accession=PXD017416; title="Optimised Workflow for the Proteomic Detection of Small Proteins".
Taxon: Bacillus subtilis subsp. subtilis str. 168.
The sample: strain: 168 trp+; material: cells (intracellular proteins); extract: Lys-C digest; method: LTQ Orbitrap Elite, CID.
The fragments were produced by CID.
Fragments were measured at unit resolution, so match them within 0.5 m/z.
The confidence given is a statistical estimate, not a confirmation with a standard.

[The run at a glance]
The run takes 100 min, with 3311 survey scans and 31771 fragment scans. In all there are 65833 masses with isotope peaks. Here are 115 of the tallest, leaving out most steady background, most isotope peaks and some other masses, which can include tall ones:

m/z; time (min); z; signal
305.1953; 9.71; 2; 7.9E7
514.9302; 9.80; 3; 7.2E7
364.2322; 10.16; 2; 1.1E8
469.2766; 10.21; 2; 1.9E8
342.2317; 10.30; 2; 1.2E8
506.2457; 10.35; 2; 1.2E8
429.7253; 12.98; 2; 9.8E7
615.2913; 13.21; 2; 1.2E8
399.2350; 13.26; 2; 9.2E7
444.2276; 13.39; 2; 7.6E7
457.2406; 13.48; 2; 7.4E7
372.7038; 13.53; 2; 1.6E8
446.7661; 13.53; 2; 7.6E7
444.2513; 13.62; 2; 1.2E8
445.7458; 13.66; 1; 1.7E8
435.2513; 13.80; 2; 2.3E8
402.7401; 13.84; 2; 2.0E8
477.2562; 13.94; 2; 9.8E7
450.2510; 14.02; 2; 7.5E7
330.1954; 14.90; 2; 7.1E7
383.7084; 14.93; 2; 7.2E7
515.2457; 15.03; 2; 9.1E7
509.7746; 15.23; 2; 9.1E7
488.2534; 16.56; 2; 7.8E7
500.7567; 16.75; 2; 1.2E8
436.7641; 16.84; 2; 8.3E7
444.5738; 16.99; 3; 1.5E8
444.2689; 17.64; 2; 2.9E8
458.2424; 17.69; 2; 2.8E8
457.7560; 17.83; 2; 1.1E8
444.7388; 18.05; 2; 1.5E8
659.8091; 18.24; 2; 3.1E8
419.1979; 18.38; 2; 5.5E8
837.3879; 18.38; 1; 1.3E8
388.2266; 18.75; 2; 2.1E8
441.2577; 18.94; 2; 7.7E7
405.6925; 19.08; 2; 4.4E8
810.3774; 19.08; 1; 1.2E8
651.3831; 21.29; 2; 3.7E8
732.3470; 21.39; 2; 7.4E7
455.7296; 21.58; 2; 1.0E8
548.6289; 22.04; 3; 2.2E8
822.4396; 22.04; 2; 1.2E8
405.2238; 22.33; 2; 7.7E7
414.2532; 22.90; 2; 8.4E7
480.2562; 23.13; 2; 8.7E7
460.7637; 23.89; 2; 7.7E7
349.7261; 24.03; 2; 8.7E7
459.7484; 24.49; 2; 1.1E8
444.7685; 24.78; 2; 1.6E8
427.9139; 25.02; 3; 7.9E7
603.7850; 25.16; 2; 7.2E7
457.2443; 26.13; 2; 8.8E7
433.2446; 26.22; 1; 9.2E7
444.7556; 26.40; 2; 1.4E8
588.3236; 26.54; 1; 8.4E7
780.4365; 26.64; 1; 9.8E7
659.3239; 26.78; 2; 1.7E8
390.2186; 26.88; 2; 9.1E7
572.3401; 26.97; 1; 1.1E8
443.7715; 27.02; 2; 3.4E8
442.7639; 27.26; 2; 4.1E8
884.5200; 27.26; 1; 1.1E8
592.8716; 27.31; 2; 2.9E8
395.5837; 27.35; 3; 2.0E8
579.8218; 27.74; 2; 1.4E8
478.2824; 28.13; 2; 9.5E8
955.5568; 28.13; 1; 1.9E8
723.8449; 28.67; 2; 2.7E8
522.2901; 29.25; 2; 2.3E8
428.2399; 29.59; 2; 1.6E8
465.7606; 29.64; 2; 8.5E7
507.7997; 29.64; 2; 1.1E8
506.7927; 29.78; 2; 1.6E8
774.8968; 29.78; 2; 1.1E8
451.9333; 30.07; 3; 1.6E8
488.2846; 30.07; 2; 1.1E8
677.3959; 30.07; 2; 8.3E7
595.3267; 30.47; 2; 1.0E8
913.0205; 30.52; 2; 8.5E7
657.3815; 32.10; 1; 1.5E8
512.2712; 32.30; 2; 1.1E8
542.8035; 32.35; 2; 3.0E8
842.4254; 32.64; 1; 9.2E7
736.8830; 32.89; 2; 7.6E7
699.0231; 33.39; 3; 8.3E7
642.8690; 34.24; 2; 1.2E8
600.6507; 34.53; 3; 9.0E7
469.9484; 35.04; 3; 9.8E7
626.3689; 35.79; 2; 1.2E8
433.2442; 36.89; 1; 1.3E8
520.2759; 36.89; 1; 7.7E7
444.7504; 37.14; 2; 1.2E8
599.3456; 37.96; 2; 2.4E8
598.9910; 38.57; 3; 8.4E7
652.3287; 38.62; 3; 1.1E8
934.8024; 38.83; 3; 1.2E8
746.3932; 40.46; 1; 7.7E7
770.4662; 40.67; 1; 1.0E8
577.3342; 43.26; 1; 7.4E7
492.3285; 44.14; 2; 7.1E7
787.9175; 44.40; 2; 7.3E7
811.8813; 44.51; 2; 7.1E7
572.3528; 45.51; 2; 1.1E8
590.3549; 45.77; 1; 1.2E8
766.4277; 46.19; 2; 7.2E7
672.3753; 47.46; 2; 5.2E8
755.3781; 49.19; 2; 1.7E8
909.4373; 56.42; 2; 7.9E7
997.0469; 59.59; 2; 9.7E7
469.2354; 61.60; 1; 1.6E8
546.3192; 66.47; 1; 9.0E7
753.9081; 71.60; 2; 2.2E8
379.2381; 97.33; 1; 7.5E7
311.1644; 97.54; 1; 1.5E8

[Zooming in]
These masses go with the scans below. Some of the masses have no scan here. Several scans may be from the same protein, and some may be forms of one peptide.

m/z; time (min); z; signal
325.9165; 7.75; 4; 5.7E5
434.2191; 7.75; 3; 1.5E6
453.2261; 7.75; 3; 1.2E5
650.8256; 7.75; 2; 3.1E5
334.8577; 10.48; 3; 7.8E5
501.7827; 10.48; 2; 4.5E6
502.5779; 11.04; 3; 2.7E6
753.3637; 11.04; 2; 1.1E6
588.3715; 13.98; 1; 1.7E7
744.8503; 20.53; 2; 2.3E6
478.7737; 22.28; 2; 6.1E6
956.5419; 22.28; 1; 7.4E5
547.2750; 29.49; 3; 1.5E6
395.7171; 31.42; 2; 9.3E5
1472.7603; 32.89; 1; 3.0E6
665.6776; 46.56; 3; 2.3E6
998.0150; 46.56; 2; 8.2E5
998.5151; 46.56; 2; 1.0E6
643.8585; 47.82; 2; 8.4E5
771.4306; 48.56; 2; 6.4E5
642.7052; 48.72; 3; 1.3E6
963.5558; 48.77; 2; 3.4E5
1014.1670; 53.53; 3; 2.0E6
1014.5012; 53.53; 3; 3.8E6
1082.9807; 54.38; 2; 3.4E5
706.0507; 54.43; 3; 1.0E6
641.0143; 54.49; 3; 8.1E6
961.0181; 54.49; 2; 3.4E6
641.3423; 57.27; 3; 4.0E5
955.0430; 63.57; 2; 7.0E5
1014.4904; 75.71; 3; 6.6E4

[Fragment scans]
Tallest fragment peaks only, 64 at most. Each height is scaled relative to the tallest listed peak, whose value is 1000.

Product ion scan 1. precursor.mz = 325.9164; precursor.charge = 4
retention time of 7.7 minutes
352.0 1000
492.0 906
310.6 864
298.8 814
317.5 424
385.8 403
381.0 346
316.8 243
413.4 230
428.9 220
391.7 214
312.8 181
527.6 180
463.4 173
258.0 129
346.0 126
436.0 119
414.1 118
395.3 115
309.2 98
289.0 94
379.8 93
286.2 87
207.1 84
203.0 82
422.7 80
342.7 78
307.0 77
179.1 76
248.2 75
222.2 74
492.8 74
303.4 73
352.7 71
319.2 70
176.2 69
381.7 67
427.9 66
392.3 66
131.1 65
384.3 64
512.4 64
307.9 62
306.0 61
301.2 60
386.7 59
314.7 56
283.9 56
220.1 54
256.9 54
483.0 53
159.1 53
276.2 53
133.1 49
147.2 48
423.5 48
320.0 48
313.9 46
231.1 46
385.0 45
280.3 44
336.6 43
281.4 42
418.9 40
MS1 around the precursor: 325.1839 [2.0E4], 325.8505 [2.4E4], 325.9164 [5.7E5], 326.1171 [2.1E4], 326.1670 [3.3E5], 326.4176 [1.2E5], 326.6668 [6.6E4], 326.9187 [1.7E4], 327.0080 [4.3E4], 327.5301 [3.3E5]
What it could be:
1) C[Carbamidomethyl]SAGSRAVVHEK - 0.99
Protein: 1-pyrroline-5-carboxylate dehydrogenase 2 (putC, P94391)
Matched peaks: 147.2 y1 +K, 276.2 y2 +E, 413.4 y3 +H, 207.1 y3²⁺, 512.4 y4 +V, 463.4 y8²⁺, 492.0 y9²⁺ +G, 527.6 y10²⁺ +A, 352.0 y10³⁺, 381.0 y11³⁺ +S, 319.2 b3 +C[Carbamidomethyl]SA, 310.6 b6²⁺ +GSR, 395.3 b8²⁺ +AV, 385.8 b11³⁺ +VHE

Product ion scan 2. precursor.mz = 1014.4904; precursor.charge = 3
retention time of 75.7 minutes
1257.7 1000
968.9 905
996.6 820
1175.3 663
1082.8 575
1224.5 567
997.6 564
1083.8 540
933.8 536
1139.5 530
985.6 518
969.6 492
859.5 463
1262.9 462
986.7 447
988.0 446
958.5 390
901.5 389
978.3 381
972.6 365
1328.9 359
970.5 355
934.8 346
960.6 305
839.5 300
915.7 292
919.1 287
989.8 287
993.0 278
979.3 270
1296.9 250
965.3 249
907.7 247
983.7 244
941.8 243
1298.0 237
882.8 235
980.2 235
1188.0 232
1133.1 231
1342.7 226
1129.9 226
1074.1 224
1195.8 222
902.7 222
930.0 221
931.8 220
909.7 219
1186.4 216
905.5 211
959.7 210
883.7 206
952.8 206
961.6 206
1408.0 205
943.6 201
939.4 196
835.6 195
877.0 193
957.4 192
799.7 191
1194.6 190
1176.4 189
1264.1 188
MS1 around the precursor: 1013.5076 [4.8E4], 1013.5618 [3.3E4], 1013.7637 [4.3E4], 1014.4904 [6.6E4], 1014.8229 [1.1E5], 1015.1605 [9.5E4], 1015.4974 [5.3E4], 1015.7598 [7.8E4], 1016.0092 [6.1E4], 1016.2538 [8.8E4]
What it could be:
1) VSDFDEALEVANN[Deamidated]TEYGLTGAVITNNRK - 0.20
2) VSDFDEALEVAN[Deamidated]NTEYGLTGAVITNNRK - 0.20
3) VSDFDEALEVANNTEYGLTGAVITNN[Deamidated]RK - 0.10
4) VSDFDEALEVANNTEYGLTGAVITN[Deamidated]NRK - 0.10
5) something else - 0.40
The fragments leave the site open.
Protein: 1-pyrroline-5-carboxylate dehydrogenase 2 (putC, P94391), if the peptide is right
Matched peaks (first sequence): 972.6 y9, 933.8 y17²⁺, 968.9 y18²⁺ +A, 1139.5 y21²⁺ +LEV, 1175.3 y22²⁺ +A

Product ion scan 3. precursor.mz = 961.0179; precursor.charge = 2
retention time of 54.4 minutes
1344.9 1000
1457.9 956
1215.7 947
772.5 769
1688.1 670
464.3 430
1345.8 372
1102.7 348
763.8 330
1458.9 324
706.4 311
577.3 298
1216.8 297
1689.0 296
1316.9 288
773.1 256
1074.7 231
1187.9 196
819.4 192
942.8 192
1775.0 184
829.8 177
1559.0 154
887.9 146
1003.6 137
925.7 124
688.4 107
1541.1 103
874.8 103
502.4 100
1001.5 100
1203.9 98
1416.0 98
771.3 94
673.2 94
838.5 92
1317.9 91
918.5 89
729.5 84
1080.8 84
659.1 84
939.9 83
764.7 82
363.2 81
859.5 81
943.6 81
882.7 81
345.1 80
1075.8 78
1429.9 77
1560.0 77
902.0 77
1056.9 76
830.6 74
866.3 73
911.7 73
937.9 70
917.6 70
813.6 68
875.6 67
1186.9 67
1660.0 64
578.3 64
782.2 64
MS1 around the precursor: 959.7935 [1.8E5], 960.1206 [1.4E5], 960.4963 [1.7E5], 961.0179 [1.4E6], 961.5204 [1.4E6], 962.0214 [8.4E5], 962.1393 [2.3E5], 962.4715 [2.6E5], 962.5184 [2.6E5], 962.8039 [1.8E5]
What it could be:
1) VYDQVLERVIEITESK - 0.99
Protein: 1-pyrroline-5-carboxylate dehydrogenase 2 (putC, P94391)
Matched peaks: 363.2 y3 +ESK, 464.3 y4 +T, 577.3 y5 +I, 706.4 y6 +E, 918.5 y8 +VI, 1074.7 y9 +R, 1203.9 y10 +E, 1316.9 y11 +L, 659.1 y11²⁺, 1416.0 y12 +V, 772.5 y13²⁺ +Q, 911.7 y15²⁺ +YD, 1003.6 b8, 502.4 b8²⁺, 1102.7 b9 +V, 1215.7 b10 +I, 1344.9 b11 +E, 673.2 b11²⁺, 1457.9 b12 +I, 729.5 b12²⁺, 1559.0 b13 +T, 1688.1 b14 +E, 1775.0 b15 +S, 688.4 y6-H2O, 1056.9 y9-H2O, 1429.9 a12, 1660.0 a14, 819.4 y7 or a7, 578.3 y5 isotope, 1075.8 y9 isotope, 1216.8 b10 isotope, 1317.9 y11 isotope, 1345.8 b11 isotope, 1458.9 b12 isotope, 1560.0 b13 isotope, 1689.0 b14 isotope

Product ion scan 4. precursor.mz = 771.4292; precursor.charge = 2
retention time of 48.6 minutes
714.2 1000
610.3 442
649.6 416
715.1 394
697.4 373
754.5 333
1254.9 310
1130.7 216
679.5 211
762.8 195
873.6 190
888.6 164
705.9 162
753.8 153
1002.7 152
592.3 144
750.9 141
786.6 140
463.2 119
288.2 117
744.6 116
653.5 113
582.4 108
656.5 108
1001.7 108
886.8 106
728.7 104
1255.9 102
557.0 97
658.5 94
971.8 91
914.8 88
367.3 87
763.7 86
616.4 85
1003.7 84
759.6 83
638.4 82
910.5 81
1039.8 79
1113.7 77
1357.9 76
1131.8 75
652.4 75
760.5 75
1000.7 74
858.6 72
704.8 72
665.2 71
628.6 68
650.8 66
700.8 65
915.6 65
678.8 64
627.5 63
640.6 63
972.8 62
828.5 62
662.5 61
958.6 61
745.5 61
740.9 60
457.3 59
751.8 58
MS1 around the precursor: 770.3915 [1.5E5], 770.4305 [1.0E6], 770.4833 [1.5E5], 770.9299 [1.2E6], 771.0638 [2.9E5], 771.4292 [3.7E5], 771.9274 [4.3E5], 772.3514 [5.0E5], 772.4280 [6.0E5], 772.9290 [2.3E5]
What it could be: no confident match

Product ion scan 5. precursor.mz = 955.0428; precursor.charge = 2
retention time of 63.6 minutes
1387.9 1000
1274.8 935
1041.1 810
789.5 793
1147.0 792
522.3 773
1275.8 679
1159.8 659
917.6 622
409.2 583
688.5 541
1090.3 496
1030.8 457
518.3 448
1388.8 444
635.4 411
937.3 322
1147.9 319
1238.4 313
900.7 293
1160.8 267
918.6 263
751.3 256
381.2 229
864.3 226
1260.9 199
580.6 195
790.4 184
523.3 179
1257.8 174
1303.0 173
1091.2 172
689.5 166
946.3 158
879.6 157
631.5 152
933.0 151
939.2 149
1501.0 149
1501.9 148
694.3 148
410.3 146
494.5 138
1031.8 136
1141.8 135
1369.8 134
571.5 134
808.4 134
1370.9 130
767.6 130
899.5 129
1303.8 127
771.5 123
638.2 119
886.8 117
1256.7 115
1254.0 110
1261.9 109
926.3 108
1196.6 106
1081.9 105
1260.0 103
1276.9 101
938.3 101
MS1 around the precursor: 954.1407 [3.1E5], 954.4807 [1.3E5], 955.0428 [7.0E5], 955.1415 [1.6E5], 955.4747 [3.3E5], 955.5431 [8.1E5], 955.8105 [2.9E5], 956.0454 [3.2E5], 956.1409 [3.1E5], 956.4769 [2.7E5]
What it could be:
1) [Gln->pyro-Glu]-QALLIIDEIQTGIGRTGK - 0.99
Protein: Acetylornithine aminotransferase (argD, P36839)
Matched peaks: 518.3 y5, 631.5 y6 +I, 688.5 y7 +G, 789.5 y8 +T, 917.6 y9 +Q, 1030.8 y10 +I, 1159.8 y11 +E, 580.6 y11²⁺, 1274.8 y12 +D, 638.2 y12²⁺, 1387.9 y13 +I, 1501.0 y14 +I, 751.3 y14²⁺, 864.3 y16²⁺ +LL, 409.2 b4, 522.3 b5 +I, 635.4 b6 +I, 879.6 b8 +DE, 771.5 y8-H2O, 1256.7 y12-H2O, 1257.8 y12-NH3, 1369.8 y13-H2O, 1260.9 b12-H2O, 381.2 a4, 494.5 a5, 899.5 y9-H2O or y17²⁺, 946.3 parent-H2O²⁺, 410.3 b4 isotope, 523.3 b5 isotope, 689.5 y7 isotope, 790.4 y8 isotope, 918.6 y9 isotope, 1031.8 y10 isotope, 1160.8 y11 isotope, 1261.9 b12-H2O isotope, 1275.8 y12 isotope, 1370.9 y13-H2O isotope, 1388.8 y13 isotope, 1501.9 y14 isotope

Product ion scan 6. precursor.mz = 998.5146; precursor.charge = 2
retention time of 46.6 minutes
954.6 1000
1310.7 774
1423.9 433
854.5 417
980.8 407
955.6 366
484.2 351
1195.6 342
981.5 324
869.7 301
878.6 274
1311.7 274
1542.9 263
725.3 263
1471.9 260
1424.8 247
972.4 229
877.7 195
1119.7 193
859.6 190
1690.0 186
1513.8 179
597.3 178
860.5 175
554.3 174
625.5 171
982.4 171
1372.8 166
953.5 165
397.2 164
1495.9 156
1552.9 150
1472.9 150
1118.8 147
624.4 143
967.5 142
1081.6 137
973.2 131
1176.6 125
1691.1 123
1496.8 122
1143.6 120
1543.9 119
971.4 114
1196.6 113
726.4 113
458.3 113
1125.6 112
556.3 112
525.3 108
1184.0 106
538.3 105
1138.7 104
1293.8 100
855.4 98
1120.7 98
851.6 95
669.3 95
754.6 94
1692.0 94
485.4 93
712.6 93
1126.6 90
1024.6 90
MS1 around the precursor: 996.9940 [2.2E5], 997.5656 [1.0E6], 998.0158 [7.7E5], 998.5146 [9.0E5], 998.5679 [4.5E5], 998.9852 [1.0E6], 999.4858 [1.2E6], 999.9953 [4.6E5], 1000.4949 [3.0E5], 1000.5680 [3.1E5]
What it could be:
1) ARLMQ[Deamidated]EEIFGPVVAFC[Carbamidomethyl]K - 0.40
2) something else - 0.60
Protein: 1-pyrroline-5-carboxylate dehydrogenase 2 (putC, P94391), if the peptide is right
Matched peaks: 525.3 y4, 624.4 y5 +V, 877.7 y8 +GPV, 1024.6 y9 +F, 859.6 b7, 1119.7 b9 +IF, 1176.6 b10 +G, 1372.8 b12 +PV, 1471.9 b13 +V, 1542.9 b14 +A, 1690.0 b15 +F, 954.6 b8-H2O, 955.6 b8-H2O isotope, 1472.9 b13 isotope, 1543.9 b14 isotope, 1691.1 b15 isotope

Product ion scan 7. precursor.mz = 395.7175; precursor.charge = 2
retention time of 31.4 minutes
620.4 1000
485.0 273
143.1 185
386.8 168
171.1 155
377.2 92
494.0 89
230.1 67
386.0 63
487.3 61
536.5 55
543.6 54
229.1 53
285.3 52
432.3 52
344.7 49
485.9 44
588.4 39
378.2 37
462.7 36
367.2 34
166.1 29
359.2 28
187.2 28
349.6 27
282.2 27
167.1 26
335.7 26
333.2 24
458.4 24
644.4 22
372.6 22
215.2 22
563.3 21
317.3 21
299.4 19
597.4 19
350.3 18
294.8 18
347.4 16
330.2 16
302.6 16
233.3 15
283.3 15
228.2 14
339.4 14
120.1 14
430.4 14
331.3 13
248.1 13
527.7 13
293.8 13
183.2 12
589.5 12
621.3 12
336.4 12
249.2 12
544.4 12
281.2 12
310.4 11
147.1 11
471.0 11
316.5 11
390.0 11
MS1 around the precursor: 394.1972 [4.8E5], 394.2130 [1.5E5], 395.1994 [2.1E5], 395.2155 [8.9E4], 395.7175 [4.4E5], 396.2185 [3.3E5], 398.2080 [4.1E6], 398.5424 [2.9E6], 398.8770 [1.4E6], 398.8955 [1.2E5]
What it could be:
1) GIGMVWK - 0.98
Protein: Putative NAD(P)H nitroreductase YfhC (yfhC, O31571)
Matched peaks: 333.2 y2 +WK, 432.3 y3 +V, 563.3 y4 +M, 620.4 y5 +G, 171.1 b2 +GI, 359.2 b4 +GM, 458.4 b5 +V, 644.4 b6 +W, 143.1 a2, 386.8 parent-H2O²⁺, 621.3 y5 isotope

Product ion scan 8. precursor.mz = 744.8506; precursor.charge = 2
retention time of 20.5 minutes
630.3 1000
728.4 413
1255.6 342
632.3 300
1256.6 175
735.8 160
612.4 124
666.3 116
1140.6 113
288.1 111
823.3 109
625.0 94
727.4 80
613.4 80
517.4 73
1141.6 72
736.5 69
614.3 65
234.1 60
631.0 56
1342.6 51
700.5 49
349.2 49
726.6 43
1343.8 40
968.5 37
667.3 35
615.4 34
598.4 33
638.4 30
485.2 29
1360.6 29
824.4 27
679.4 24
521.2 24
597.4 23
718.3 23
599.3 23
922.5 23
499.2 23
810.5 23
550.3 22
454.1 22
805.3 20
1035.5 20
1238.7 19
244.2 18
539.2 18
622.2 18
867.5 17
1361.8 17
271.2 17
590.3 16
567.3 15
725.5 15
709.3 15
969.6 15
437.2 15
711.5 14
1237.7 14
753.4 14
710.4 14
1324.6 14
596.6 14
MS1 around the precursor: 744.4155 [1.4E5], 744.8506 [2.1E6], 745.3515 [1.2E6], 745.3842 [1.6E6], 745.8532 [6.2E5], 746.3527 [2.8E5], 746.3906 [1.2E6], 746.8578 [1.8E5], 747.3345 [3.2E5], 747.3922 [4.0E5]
What it could be:
1) [Gln->pyro-Glu]-QEGRLVSGGTGDDSK - 0.99
Protein: 1-pyrroline-5-carboxylate dehydrogenase 2 (putC, P94391)
Matched peaks: 234.1 y2 +SK, 349.2 y3 +D, 521.2 y5 +GD, 679.4 y7 +GT, 823.3 y9 +SG, 922.5 y10 +V, 1035.5 y11 +L, 625.0 y13²⁺ +GR, 454.1 b4, 567.3 b5 +L, 666.3 b6 +V, 753.4 b7 +S, 810.5 b8 +G, 968.5 b10 +GT, 1140.6 b12 +GD, 1255.6 b13 +D, 1342.6 b14 +S, 718.3 y8-H2O, 805.3 y9-H2O, 1360.6 y14-NH3, 437.2 b4-NH3, 550.3 b5-NH3, 1324.6 b14-H2O, 638.4 a6, 735.8 parent-H2O²⁺, 667.3 b6 isotope, 824.4 y9 isotope, 969.6 b10 isotope, 1141.6 b12 isotope, 1256.6 b13 isotope, 1343.8 b14 isotope

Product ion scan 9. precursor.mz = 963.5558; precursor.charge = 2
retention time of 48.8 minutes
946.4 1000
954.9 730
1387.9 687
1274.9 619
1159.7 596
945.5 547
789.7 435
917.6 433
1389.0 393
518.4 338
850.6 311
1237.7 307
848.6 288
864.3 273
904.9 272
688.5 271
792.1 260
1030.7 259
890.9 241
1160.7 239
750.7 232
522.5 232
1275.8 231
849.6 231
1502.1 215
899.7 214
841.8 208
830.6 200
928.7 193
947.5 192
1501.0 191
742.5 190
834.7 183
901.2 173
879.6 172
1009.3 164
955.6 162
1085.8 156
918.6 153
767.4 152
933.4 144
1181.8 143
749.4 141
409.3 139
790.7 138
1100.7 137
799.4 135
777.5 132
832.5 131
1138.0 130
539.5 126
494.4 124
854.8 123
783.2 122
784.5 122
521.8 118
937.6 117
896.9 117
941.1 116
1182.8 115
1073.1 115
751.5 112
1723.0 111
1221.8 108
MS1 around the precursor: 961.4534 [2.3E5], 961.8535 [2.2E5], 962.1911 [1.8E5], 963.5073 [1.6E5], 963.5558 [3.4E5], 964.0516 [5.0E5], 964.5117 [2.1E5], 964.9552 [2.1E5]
Compared with scan 5, the neutral mass is about 17.03 Da heavier. Shared peaks include scan 5's y8, y9, y10, y11, y12, y13, y14 and y16²⁺. Moved by the same mass: scan 5's b5 to 539.5.
What it could be:
1) QALLIIDEIQTGIGRTGK - 0.99
Protein: Acetylornithine aminotransferase (argD, P36839)
Matched peaks: 518.4 y5, 688.5 y7 +GI, 789.7 y8 +T, 917.6 y9 +Q, 1030.7 y10 +I, 1159.7 y11 +E, 1274.9 y12 +D, 1387.9 y13 +I, 1501.0 y14 +I, 864.3 y16²⁺ +LL, 539.5 b5, 1723.0 b16, 409.3 b4-NH3, 522.5 b5-NH3, 879.6 b8-NH3, 1221.8 b11-NH3, 899.7 y17²⁺ or y9-H2O, 954.9 parent-H2O²⁺, 790.7 y8 isotope, 918.6 y9 isotope, 1160.7 y11 isotope, 1275.8 y12 isotope, 1389.0 y13 isotope, 1502.1 y14 isotope

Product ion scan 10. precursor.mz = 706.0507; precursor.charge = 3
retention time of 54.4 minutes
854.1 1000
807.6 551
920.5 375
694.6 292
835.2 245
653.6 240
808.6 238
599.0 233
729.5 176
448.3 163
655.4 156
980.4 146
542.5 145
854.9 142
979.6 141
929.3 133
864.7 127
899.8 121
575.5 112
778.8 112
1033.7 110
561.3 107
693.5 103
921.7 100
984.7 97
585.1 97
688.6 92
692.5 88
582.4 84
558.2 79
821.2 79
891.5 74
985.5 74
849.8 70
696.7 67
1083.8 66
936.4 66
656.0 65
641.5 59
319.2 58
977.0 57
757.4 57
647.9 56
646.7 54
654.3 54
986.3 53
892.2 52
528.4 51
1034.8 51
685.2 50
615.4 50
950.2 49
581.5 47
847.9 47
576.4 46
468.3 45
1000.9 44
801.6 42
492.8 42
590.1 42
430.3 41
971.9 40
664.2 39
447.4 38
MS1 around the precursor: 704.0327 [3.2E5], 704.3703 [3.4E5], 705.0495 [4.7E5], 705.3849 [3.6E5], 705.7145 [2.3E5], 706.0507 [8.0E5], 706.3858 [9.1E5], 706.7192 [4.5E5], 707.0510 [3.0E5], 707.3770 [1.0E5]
What it could be:
1) FKQEPVPSAVILDMLETAK - 0.99
Protein: Putative NAD(P)H nitroreductase YfhC (yfhC, O31571)
Matched peaks: 319.2 y3 +TAK, 448.3 y4 +E, 561.3 y5 +L, 692.5 y6 +M, 807.6 y7 +D, 920.5 y8 +L, 1033.7 y9 +I, 694.6 y13²⁺, 729.5 b6, 984.7 b9 +PSA, 492.8 b9²⁺, 1083.8 b10 +V, 542.5 b10²⁺, 599.0 b11²⁺ +I, 655.4 b12²⁺ +L, 778.8 b14²⁺ +DM, 835.2 b15²⁺ +L, 899.8 b16²⁺ +E, 950.2 b17²⁺ +T, 430.3 y4-H2O, 808.6 y7 isotope, 921.7 y8 isotope, 1034.8 y9 isotope

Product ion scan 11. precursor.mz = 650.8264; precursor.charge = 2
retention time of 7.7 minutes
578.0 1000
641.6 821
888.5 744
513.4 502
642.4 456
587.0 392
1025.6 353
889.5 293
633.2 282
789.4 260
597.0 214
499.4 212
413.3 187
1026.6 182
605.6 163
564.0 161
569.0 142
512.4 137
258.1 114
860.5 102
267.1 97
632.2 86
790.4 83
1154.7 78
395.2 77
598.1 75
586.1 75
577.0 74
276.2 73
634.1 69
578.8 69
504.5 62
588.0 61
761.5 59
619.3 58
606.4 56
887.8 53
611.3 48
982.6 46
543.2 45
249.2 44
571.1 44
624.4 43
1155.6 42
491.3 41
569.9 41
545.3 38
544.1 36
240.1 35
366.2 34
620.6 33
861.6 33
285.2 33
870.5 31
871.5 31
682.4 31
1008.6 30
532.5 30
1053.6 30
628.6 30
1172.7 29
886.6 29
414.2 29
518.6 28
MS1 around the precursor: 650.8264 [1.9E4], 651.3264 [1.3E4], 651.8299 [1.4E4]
Same neutral mass as scan 1, at another charge and at about the same time. Shared peaks include scan 1's y2, y3 and y4.
What it could be:
1) C[Carbamidomethyl]SAGSRAVVHEK - 0.99
Protein: 1-pyrroline-5-carboxylate dehydrogenase 2 (putC, P94391)
Matched peaks: 276.2 y2 +EK, 413.3 y3 +H, 512.4 y4 +V, 611.3 y5 +V, 682.4 y6 +A, 982.6 y9 +GSR, 1053.6 y10 +A, 619.3 b6, 789.4 b8 +AV, 888.5 b9 +V, 1025.6 b10 +H, 513.4 b10²⁺, 1154.7 b11 +E, 578.0 b11²⁺, 870.5 b9-H2O, 1008.6 b10-NH3, 569.0 b11-H2O²⁺, 761.5 a8, 860.5 a9, 641.6 parent-H2O²⁺, 414.2 y3 isotope, 790.4 b8 isotope, 889.5 b9 isotope, 1026.6 b10 isotope, 1155.6 b11 isotope

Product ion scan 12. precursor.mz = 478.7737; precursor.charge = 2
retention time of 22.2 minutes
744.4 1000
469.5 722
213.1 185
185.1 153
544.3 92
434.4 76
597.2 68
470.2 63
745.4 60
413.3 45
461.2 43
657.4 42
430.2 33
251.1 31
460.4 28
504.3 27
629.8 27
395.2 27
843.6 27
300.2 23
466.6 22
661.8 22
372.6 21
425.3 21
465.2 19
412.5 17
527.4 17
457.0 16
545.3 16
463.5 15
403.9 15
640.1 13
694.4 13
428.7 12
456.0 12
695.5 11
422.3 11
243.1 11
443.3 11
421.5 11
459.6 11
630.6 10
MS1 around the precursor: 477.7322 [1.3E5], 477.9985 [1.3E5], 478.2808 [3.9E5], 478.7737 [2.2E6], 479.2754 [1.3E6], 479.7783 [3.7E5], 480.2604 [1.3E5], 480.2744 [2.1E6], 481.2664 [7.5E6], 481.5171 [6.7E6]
What it could be:
1) IVSINPADK - 0.99
Protein: 1-pyrroline-5-carboxylate dehydrogenase 2 (putC, P94391)
Matched peaks: 430.2 y4, 544.3 y5 +N, 657.4 y6 +I, 744.4 y7 +S, 372.6 y7²⁺, 843.6 y8 +V, 213.1 b2 +IV, 300.2 b3 +S, 395.2 b4-H2O, 185.1 a2, 469.5 parent-H2O²⁺, 545.3 y5 isotope, 745.4 y7 isotope

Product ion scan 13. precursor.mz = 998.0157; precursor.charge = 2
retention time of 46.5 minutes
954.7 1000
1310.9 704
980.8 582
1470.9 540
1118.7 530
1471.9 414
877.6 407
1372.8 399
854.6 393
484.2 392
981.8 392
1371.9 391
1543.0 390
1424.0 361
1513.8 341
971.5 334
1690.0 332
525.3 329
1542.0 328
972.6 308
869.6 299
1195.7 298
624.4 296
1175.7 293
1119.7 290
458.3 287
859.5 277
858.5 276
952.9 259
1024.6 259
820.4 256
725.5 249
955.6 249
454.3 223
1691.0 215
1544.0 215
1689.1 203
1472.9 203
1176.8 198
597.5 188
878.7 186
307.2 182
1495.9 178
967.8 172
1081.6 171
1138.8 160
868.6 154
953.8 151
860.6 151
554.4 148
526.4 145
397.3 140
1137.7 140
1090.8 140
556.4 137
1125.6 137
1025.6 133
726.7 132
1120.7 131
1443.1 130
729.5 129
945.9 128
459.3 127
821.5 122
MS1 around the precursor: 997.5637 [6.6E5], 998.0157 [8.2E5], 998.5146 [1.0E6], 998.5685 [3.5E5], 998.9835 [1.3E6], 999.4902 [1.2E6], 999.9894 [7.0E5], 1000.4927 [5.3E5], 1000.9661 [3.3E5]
What it could be:
1) ARLMQEEIFGPVVAFC[Carbamidomethyl]K - 0.99
Protein: 1-pyrroline-5-carboxylate dehydrogenase 2 (putC, P94391)
Matched peaks: 307.2 y2 +C[Carbamidomethyl]K, 525.3 y4 +AF, 624.4 y5 +V, 820.4 y7 +PV, 877.6 y8 +G, 1024.6 y9 +F, 1137.7 y10 +I, 729.5 b6, 858.5 b7 +E, 971.5 b8 +I, 1118.7 b9 +F, 1175.7 b10 +G, 1371.9 b12 +PV, 1470.9 b13 +V, 1542.0 b14 +A, 1689.1 b15 +F, 454.3 y3 or b4-H2O, 526.4 y4 isotope, 821.5 y7 isotope, 878.7 y8 isotope, 1025.6 y9 isotope, 1119.7 b9 isotope, 1176.8 b10 isotope, 1372.8 b12 isotope, 1471.9 b13 isotope, 1543.0 b14 isotope

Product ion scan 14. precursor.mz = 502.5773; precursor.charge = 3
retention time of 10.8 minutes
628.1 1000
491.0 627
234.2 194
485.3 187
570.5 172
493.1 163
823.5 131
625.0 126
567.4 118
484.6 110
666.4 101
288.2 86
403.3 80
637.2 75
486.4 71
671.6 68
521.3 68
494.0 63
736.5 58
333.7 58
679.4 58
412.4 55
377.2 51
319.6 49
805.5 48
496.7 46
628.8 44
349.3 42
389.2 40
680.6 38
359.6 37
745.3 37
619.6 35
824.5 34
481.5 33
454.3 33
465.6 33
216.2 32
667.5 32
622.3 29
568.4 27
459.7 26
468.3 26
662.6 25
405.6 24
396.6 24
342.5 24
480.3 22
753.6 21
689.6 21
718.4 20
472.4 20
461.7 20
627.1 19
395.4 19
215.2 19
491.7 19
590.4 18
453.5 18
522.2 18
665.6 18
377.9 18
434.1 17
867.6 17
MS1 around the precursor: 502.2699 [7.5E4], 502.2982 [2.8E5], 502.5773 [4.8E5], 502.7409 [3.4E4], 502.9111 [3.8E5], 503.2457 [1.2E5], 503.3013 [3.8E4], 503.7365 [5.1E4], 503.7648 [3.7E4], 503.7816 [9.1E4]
Against scan 8, this peptide measures about 17.02 Da heavier. Recurring here: that scan's y2, y3, y5, y7, y9 and y13²⁺.
What it could be:
1) QEGRLVSGGTGDDSK - 0.99
Protein: 1-pyrroline-5-carboxylate dehydrogenase 2 (putC, P94391)
Matched peaks: 234.2 y2 +SK, 349.3 y3 +D, 521.3 y5 +GD, 622.3 y6 +T, 679.4 y7 +G, 736.5 y8 +G, 823.5 y9 +S, 412.4 y9²⁺, 625.0 y13²⁺, 689.6 y14²⁺ +E, 718.4 y8-H2O, 805.5 y9-H2O, 567.4 b5-NH3, 666.4 b6-NH3, 484.6 b10-H2O²⁺, 570.5 b12-H2O²⁺, 628.1 b13-H2O²⁺, 522.2 y5 isotope, 568.4 b5-NH3 isotope, 667.5 b6-NH3 isotope, 824.5 y9 isotope

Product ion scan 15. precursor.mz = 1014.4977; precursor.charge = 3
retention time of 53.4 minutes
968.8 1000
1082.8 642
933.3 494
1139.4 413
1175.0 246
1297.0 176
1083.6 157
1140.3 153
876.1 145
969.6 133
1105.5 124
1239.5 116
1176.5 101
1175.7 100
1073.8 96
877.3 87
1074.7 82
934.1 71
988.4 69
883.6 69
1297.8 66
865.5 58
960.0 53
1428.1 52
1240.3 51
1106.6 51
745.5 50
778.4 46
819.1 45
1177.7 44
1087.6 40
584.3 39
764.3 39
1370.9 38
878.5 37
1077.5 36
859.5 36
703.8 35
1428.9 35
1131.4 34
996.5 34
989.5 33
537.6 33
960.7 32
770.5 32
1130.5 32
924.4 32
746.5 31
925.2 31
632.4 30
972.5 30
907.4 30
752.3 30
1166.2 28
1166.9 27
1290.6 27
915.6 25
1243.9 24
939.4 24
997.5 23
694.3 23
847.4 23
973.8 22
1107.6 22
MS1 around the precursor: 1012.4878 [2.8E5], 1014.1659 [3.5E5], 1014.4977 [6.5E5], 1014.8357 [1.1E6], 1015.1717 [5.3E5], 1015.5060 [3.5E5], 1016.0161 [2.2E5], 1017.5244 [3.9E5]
What it could be:
1) VSDFDEALEVANN[Deamidated]TEYGLTGAVITNNRK - 0.55
2) VSDFDEALEVAN[Deamidated]NTEYGLTGAVITNNRK - 0.40
The fragments leave the site open.
Protein: 1-pyrroline-5-carboxylate dehydrogenase 2 (putC, P94391)
Matched peaks (first sequence): 632.4 y5, 745.5 y6 +I, 915.6 y8 +AV, 972.5 y9 +G, 1243.9 y12 +GLT, 819.1 y15²⁺ +TEY, 933.3 y17²⁺ +NN[Deamidated], 968.8 y18²⁺ +A, 1082.8 y20²⁺ +EV, 1139.4 y21²⁺ +L, 1175.0 y22²⁺ +A, 1239.5 y23²⁺ +E, 1297.0 y24²⁺ +D, 764.3 b7, 1105.5 b10 +LEV, 1176.5 b11 +A, 1290.6 b12 +N, 1087.6 b10-H2O, 1073.8 y10 or y20-H2O²⁺, 746.5 y6 isotope, 1106.6 b10 isotope, 1177.7 b11 isotope

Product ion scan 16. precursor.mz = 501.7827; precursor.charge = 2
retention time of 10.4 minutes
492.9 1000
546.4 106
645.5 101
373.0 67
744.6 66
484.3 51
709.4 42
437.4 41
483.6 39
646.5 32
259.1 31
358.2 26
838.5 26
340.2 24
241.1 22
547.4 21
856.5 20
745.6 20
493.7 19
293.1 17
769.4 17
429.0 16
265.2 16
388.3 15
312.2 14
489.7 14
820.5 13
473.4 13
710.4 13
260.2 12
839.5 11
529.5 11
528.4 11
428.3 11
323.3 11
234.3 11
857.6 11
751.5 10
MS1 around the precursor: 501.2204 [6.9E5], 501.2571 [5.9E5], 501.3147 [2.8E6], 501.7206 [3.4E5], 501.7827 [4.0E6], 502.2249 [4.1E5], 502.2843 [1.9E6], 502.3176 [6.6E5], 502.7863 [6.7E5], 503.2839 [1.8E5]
What it could be:
1) EEVVGRVSK - 0.99
Protein: 1-pyrroline-5-carboxylate dehydrogenase 2 (putC, P94391)
Matched peaks: 546.4 y5, 645.5 y6 +V, 744.6 y7 +V, 373.0 y7²⁺, 437.4 y8²⁺ +E, 259.1 b2 +EE, 358.2 b3 +V, 241.1 b2-H2O, 340.2 b3-H2O, 838.5 b8-H2O, 492.9 parent-H2O²⁺, 547.4 y5 isotope, 646.5 y6 isotope, 745.6 y7 isotope

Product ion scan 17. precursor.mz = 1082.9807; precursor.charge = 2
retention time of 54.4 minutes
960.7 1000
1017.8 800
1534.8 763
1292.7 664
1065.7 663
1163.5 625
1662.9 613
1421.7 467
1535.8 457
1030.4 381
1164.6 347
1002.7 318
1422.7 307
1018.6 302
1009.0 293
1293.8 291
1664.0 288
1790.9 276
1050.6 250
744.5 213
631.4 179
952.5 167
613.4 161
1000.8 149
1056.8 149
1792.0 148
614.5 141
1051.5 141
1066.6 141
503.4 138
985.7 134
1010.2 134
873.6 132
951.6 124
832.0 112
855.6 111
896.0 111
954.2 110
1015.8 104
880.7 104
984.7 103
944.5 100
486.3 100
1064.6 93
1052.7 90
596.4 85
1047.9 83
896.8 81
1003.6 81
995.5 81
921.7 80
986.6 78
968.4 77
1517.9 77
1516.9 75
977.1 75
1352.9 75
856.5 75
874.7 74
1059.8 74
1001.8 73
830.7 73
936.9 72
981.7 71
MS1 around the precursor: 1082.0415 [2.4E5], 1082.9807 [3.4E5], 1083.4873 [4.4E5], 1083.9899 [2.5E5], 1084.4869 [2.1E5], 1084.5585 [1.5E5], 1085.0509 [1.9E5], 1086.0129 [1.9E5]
What it could be:
1) DYETFHQEIEELQQENL - 0.90
Protein: Cell cycle protein GpsB (gpsB, P0CI74)
Matched peaks: 503.4 y4, 631.4 y5 +Q, 744.5 y6 +L, 873.6 y7 +E, 1002.7 y8 +E, 1050.6 b8, 1163.5 b9 +I, 1292.7 b10 +E, 1421.7 b11 +E, 1534.8 b12 +L, 1662.9 b13 +Q, 832.0 b13²⁺, 1790.9 b14 +Q, 960.7 b15²⁺ +E, 1017.8 b16²⁺ +N, 486.3 y4-NH3, 613.4 y5-H2O, 855.6 y7-H2O, 984.7 y8-H2O, 1516.9 b12-H2O, 1517.9 b12-NH3, 874.7 y7 isotope, 1003.6 y8 isotope, 1051.5 b8 isotope, 1164.6 b9 isotope, 1293.8 b10 isotope, 1422.7 b11 isotope, 1535.8 b12 isotope, 1664.0 b13 isotope, 1792.0 b14 isotope

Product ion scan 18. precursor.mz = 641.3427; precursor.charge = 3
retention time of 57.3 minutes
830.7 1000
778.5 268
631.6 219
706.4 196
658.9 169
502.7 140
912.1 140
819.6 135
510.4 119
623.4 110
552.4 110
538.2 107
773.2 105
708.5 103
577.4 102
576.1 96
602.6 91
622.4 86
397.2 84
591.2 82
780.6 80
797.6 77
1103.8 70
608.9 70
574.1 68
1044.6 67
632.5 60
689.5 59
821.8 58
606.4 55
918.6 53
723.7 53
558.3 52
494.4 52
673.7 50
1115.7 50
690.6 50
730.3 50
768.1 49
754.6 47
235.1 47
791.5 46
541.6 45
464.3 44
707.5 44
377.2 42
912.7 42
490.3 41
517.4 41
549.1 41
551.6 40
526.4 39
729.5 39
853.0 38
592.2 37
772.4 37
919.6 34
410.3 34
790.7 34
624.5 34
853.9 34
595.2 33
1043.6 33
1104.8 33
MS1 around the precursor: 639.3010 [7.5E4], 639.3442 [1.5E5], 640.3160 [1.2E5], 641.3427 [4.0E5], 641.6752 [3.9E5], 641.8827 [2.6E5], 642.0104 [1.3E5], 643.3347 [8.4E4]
Against scan 3, the neutral mass is about 0.99 Da heavier. Shared peaks include scan 3's b8²⁺, y4, y5, y6, y8, y11²⁺ and y15²⁺.
What it could be:
1) VYDQ[Deamidated]VLERVIEITESK - 0.95
Protein: 1-pyrroline-5-carboxylate dehydrogenase 2 (putC, P94391)
Matched peaks: 464.3 y4, 577.4 y5 +I, 706.4 y6 +E, 819.6 y7 +I, 918.6 y8 +V, 538.2 y9²⁺ +R, 602.6 y10²⁺ +E, 658.9 y11²⁺ +L, 708.5 y12²⁺ +V, 773.2 y13²⁺ +Q[Deamidated], 830.7 y14²⁺ +D, 912.1 y15²⁺ +Y, 606.4 b5, 502.7 b8²⁺ +LER, 1103.8 b9 +V, 552.4 b9²⁺, 780.6 b13²⁺, 490.3 b4-NH3, 235.1 a2, 707.5 y6 isotope, 919.6 y8 isotope, 1104.8 b9 isotope

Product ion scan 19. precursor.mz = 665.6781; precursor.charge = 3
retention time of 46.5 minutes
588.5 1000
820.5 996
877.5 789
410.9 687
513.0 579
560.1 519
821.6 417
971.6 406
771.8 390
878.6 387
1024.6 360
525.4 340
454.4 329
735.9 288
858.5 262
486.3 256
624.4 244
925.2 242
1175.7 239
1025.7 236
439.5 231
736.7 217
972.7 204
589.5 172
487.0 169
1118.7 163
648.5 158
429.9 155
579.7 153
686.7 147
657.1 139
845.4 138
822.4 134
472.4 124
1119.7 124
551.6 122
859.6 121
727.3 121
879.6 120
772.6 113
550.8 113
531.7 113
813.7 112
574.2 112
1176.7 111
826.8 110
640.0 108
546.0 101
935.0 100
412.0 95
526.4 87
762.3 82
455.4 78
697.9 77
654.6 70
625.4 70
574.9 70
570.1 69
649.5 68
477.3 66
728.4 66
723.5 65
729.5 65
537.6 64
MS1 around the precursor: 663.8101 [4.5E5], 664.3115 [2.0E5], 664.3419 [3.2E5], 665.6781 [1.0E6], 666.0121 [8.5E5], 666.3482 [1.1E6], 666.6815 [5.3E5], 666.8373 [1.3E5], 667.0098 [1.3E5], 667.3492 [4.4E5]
The same neutral mass as scan 13, at another charge and at about the same time. Shared peaks include that scan's b8, b9, b10, y4, y5, y7, y8 and y9.
What it could be:
1) ARLMQEEIFGPVVAFC[Carbamidomethyl]K - 0.99
Protein: 1-pyrroline-5-carboxylate dehydrogenase 2 (putC, P94391)
Matched peaks: 454.4 y3 +FC[Carbamidomethyl]K, 525.4 y4 +A, 624.4 y5 +V, 723.5 y6 +V, 820.5 y7 +P, 410.9 y7²⁺, 877.5 y8 +G, 439.5 y8²⁺, 1024.6 y9 +F, 513.0 y9²⁺, 472.4 b4, 729.5 b6 +QE, 858.5 b7 +E, 429.9 b7²⁺, 971.6 b8 +I, 486.3 b8²⁺, 1118.7 b9 +F, 560.1 b9²⁺, 1175.7 b10 +G, 588.5 b10²⁺, 686.7 b12²⁺ +PV, 735.9 b13²⁺ +V, 771.8 b14²⁺ +A, 925.2 b16²⁺ +FC[Carbamidomethyl], 477.3 b8-H2O²⁺, 526.4 y4 isotope, 625.4 y5 isotope, 821.6 y7 isotope, 859.6 b7 isotope, 878.6 y8 isotope, 972.7 b8 isotope, 1025.7 y9 isotope, 1119.7 b9 isotope, 1176.7 b10 isotope

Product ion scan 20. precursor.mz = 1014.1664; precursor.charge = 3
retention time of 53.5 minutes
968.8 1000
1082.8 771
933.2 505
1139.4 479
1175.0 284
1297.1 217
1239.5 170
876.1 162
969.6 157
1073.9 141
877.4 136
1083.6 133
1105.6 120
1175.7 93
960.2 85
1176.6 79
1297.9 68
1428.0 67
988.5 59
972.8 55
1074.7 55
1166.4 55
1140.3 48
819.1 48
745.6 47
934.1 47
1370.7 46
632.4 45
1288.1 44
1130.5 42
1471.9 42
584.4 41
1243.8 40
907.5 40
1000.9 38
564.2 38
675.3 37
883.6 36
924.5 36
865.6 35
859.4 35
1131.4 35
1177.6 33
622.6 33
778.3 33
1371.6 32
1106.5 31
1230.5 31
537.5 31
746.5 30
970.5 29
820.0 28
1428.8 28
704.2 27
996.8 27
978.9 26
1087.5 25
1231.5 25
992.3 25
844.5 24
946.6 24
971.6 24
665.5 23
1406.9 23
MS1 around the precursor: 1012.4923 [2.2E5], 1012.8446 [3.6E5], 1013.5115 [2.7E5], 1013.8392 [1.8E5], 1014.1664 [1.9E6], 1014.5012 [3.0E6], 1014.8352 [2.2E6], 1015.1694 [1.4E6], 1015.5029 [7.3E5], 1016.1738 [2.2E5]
What it could be:
1) VSDFDEALEVANNTEYGLTGAVITNNRK - 0.99
Protein: 1-pyrroline-5-carboxylate dehydrogenase 2 (putC, P94391)
Matched peaks: 632.4 y5, 745.6 y6 +I, 844.5 y7 +V, 972.8 y9 +GA, 1243.8 y12 +GLT, 1406.9 y13 +Y, 819.1 y15²⁺ +TE, 876.1 y16²⁺ +N, 933.2 y17²⁺ +N, 968.8 y18²⁺ +A, 1082.8 y20²⁺ +EV, 1139.4 y21²⁺ +L, 1175.0 y22²⁺ +A, 1239.5 y23²⁺ +E, 1297.1 y24²⁺ +D, 1428.0 y26²⁺ +DF, 564.2 b5, 877.4 b8 +EAL, 1105.6 b10 +EV, 675.3 b6-H2O, 1073.9 y10 or y20-H2O²⁺, 1106.5 b10 isotope

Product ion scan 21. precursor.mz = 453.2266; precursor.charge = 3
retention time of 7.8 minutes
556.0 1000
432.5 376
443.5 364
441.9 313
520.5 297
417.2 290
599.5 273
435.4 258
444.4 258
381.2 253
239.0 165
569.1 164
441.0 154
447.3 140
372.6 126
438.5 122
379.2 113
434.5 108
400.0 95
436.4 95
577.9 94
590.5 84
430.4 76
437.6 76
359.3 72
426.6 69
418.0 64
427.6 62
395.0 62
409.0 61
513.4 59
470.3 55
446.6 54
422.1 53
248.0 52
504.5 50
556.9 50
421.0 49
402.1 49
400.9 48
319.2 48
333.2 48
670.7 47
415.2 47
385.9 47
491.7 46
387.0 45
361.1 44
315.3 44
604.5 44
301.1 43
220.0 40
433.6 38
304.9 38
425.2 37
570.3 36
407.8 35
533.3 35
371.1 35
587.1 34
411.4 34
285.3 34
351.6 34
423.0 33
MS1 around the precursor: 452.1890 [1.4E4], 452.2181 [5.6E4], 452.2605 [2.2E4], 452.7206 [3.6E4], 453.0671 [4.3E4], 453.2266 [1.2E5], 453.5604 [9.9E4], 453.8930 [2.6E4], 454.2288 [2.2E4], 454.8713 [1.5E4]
Relative to scan 11, the neutral mass is about 57.02 Da heavier. Moved by the same mass: that scan's y2 to 333.2, y3 to 470.3, y4 to 569.1.
What it could be:
1) C[Carbamidomethyl]SAGSRAVVHE[Carbamidomethyl]K - 0.65
2) C[Carbamidomethyl]SAGSRAVVHEK[Carbamidomethyl] - 0.05
3) something else - 0.30
The fragments leave the site open.
Protein: 1-pyrroline-5-carboxylate dehydrogenase 2 (putC, P94391), if the peptide is right
Matched peaks (first sequence): 333.2 y2 +E[Carbamidomethyl]K, 470.3 y3 +H, 569.1 y4 +V, 520.5 y9²⁺, 556.0 y10²⁺ +A, 599.5 y11²⁺ +S, 400.0 y11³⁺, 248.0 b2 +C[Carbamidomethyl]S, 319.2 b3 +A, 590.5 y11-H2O²⁺, 447.3 parent-H2O³⁺

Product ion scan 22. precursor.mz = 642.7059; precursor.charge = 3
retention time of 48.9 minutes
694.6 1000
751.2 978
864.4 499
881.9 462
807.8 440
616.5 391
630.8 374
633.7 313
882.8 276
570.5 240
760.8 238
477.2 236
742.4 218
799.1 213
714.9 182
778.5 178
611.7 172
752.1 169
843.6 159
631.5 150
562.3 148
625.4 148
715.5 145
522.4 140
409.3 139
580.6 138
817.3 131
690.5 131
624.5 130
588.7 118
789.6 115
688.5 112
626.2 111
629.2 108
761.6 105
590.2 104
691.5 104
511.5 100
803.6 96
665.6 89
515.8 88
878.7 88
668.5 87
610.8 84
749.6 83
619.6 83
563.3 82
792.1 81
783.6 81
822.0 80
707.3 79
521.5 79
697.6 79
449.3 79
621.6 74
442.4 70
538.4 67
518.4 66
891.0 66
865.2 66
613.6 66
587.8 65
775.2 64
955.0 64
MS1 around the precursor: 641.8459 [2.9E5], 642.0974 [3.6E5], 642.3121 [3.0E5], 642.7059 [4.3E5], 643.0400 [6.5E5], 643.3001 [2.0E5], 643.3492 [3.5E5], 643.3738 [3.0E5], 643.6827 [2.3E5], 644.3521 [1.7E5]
Same neutral mass as scan 9, in a different charge state and at about the same time. Recurring here: scan 9's y5, y7, y8 and y16²⁺.
What it could be:
1) QALLIIDEIQTGIGRTGK - 0.99
Protein: Acetylornithine aminotransferase (argD, P36839)
Matched peaks: 518.4 y5, 688.5 y7 +GI, 789.6 y8 +T, 515.8 y10²⁺ +IQ, 580.6 y11²⁺ +E, 694.6 y13²⁺ +ID, 751.2 y14²⁺ +I, 807.8 y15²⁺ +L, 864.4 y16²⁺ +L, 409.3 b4-NH3, 521.5 b5-H2O, 749.6 b7-H2O

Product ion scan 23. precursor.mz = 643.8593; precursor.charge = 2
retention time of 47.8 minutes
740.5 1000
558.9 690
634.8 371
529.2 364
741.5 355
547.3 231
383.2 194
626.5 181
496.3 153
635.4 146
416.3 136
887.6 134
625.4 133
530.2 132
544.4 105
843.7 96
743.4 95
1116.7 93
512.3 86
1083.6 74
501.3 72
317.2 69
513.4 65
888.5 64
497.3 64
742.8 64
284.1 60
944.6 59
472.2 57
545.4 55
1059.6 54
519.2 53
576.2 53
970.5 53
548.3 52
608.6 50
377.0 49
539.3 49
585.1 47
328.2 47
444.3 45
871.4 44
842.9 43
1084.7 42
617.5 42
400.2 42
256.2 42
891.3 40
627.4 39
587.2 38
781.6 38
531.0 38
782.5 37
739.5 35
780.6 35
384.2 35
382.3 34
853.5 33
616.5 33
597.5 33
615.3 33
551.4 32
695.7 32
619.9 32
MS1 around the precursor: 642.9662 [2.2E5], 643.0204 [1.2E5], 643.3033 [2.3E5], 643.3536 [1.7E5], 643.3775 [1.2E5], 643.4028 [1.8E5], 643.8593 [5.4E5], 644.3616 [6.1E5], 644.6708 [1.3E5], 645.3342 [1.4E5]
What it could be:
1) GLGN[Deamidated]GFPVGAVIGK - 0.98
Protein: Acetylornithine aminotransferase (argD, P36839)
Matched peaks: 317.2 y3 +IGK, 416.3 y4 +V, 544.4 y6 +GA, 740.5 y8 +PV, 887.6 y9 +F, 444.3 y9²⁺, 944.6 y10 +G, 1059.6 y11 +N[Deamidated], 1116.7 y12 +G, 558.9 y12²⁺, 615.3 y13²⁺ +L, 400.2 b5, 547.3 b6 +F, 743.4 b8 +PV, 871.4 b10 +GA, 970.5 b11 +V, 1083.6 b12 +I, 625.4 y7-H2O, 382.3 b5-H2O, 383.2 b5-NH3, 529.2 b6-H2O, 853.5 b10-H2O, 519.2 a6, 626.5 y7-NH3 or b7-H2O, 634.8 parent-H2O²⁺, 384.2 b5-NH3 isotope, 548.3 b6 isotope, 741.5 y8 isotope, 888.5 y9 isotope, 1084.7 b12 isotope

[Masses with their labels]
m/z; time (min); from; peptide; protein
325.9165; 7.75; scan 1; C[Carbamidomethyl]SAGSRAVVHEK; putC
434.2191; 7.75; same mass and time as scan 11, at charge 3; C[Carbamidomethyl]SAGSRAVVHEK; putC
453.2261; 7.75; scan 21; C[Carbamidomethyl]SAGSRAVVHE[Carbamidomethyl]K (uncertain); putC, if the peptide is right
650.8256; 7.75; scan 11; C[Carbamidomethyl]SAGSRAVVHEK; putC
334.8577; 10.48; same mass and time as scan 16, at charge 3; EEVVGRVSK; putC
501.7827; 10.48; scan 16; EEVVGRVSK; putC
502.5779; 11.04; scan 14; QEGRLVSGGTGDDSK; putC
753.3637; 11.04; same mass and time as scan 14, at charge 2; QEGRLVSGGTGDDSK; putC
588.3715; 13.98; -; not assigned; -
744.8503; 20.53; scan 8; [Gln->pyro-Glu]-QEGRLVSGGTGDDSK; putC
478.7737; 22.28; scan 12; IVSINPADK; putC
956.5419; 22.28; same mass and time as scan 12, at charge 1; IVSINPADK; putC
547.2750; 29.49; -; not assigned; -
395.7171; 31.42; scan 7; GIGMVWK; yfhC
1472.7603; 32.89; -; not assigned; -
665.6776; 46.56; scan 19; ARLMQEEIFGPVVAFC[Carbamidomethyl]K; putC
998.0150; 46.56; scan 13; ARLMQEEIFGPVVAFC[Carbamidomethyl]K; putC
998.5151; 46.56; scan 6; ARLMQ[Deamidated]EEIFGPVVAFC[Carbamidomethyl]K (only a guess); putC, if the peptide is right
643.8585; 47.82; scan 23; GLGN[Deamidated]GFPVGAVIGK; argD
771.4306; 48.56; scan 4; not assigned; -
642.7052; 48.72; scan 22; QALLIIDEIQTGIGRTGK; argD
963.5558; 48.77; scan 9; QALLIIDEIQTGIGRTGK; argD
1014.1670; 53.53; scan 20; VSDFDEALEVANNTEYGLTGAVITNNRK; putC
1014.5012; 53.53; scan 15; VSDFDEALEVANN[Deamidated]TEYGLTGAVITNNRK (site uncertain); putC
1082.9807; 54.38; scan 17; DYETFHQEIEELQQENL; gpsB
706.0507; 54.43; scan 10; FKQEPVPSAVILDMLETAK; yfhC
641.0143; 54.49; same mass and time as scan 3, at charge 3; VYDQVLERVIEITESK; putC
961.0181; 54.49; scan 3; VYDQVLERVIEITESK; putC
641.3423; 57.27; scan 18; VYDQ[Deamidated]VLERVIEITESK; putC
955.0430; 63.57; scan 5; [Gln->pyro-Glu]-QALLIIDEIQTGIGRTGK; argD
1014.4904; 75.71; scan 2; VSDFDEALEVANN[Deamidated]TEYGLTGAVITNNRK (only a guess); putC, if the peptide is right

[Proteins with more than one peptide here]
- Scans 1, 3, 8, 11, 12, 13, 14, 15, 16, 18, 19 and 20: 7 peptides of 1-pyrroline-5-carboxylate dehydrogenase 2 (putC, P94391). These scans cover residues 52-69, 320-347, 380-394 and 410-454 of its 515 residues. Scans 2, 6 and 21 may belong here too.
- Scans 5, 9, 22 and 23: 2 peptides of Acetylornithine aminotransferase (argD, P36839). These scans cover residues 202-219 and 238-251 of its 385 residues.
- Scans 7 and 10: 2 peptides of Putative NAD(P)H nitroreductase YfhC (yfhC, O31571). These scans cover residues 26-44 and 138-144 of its 194 residues.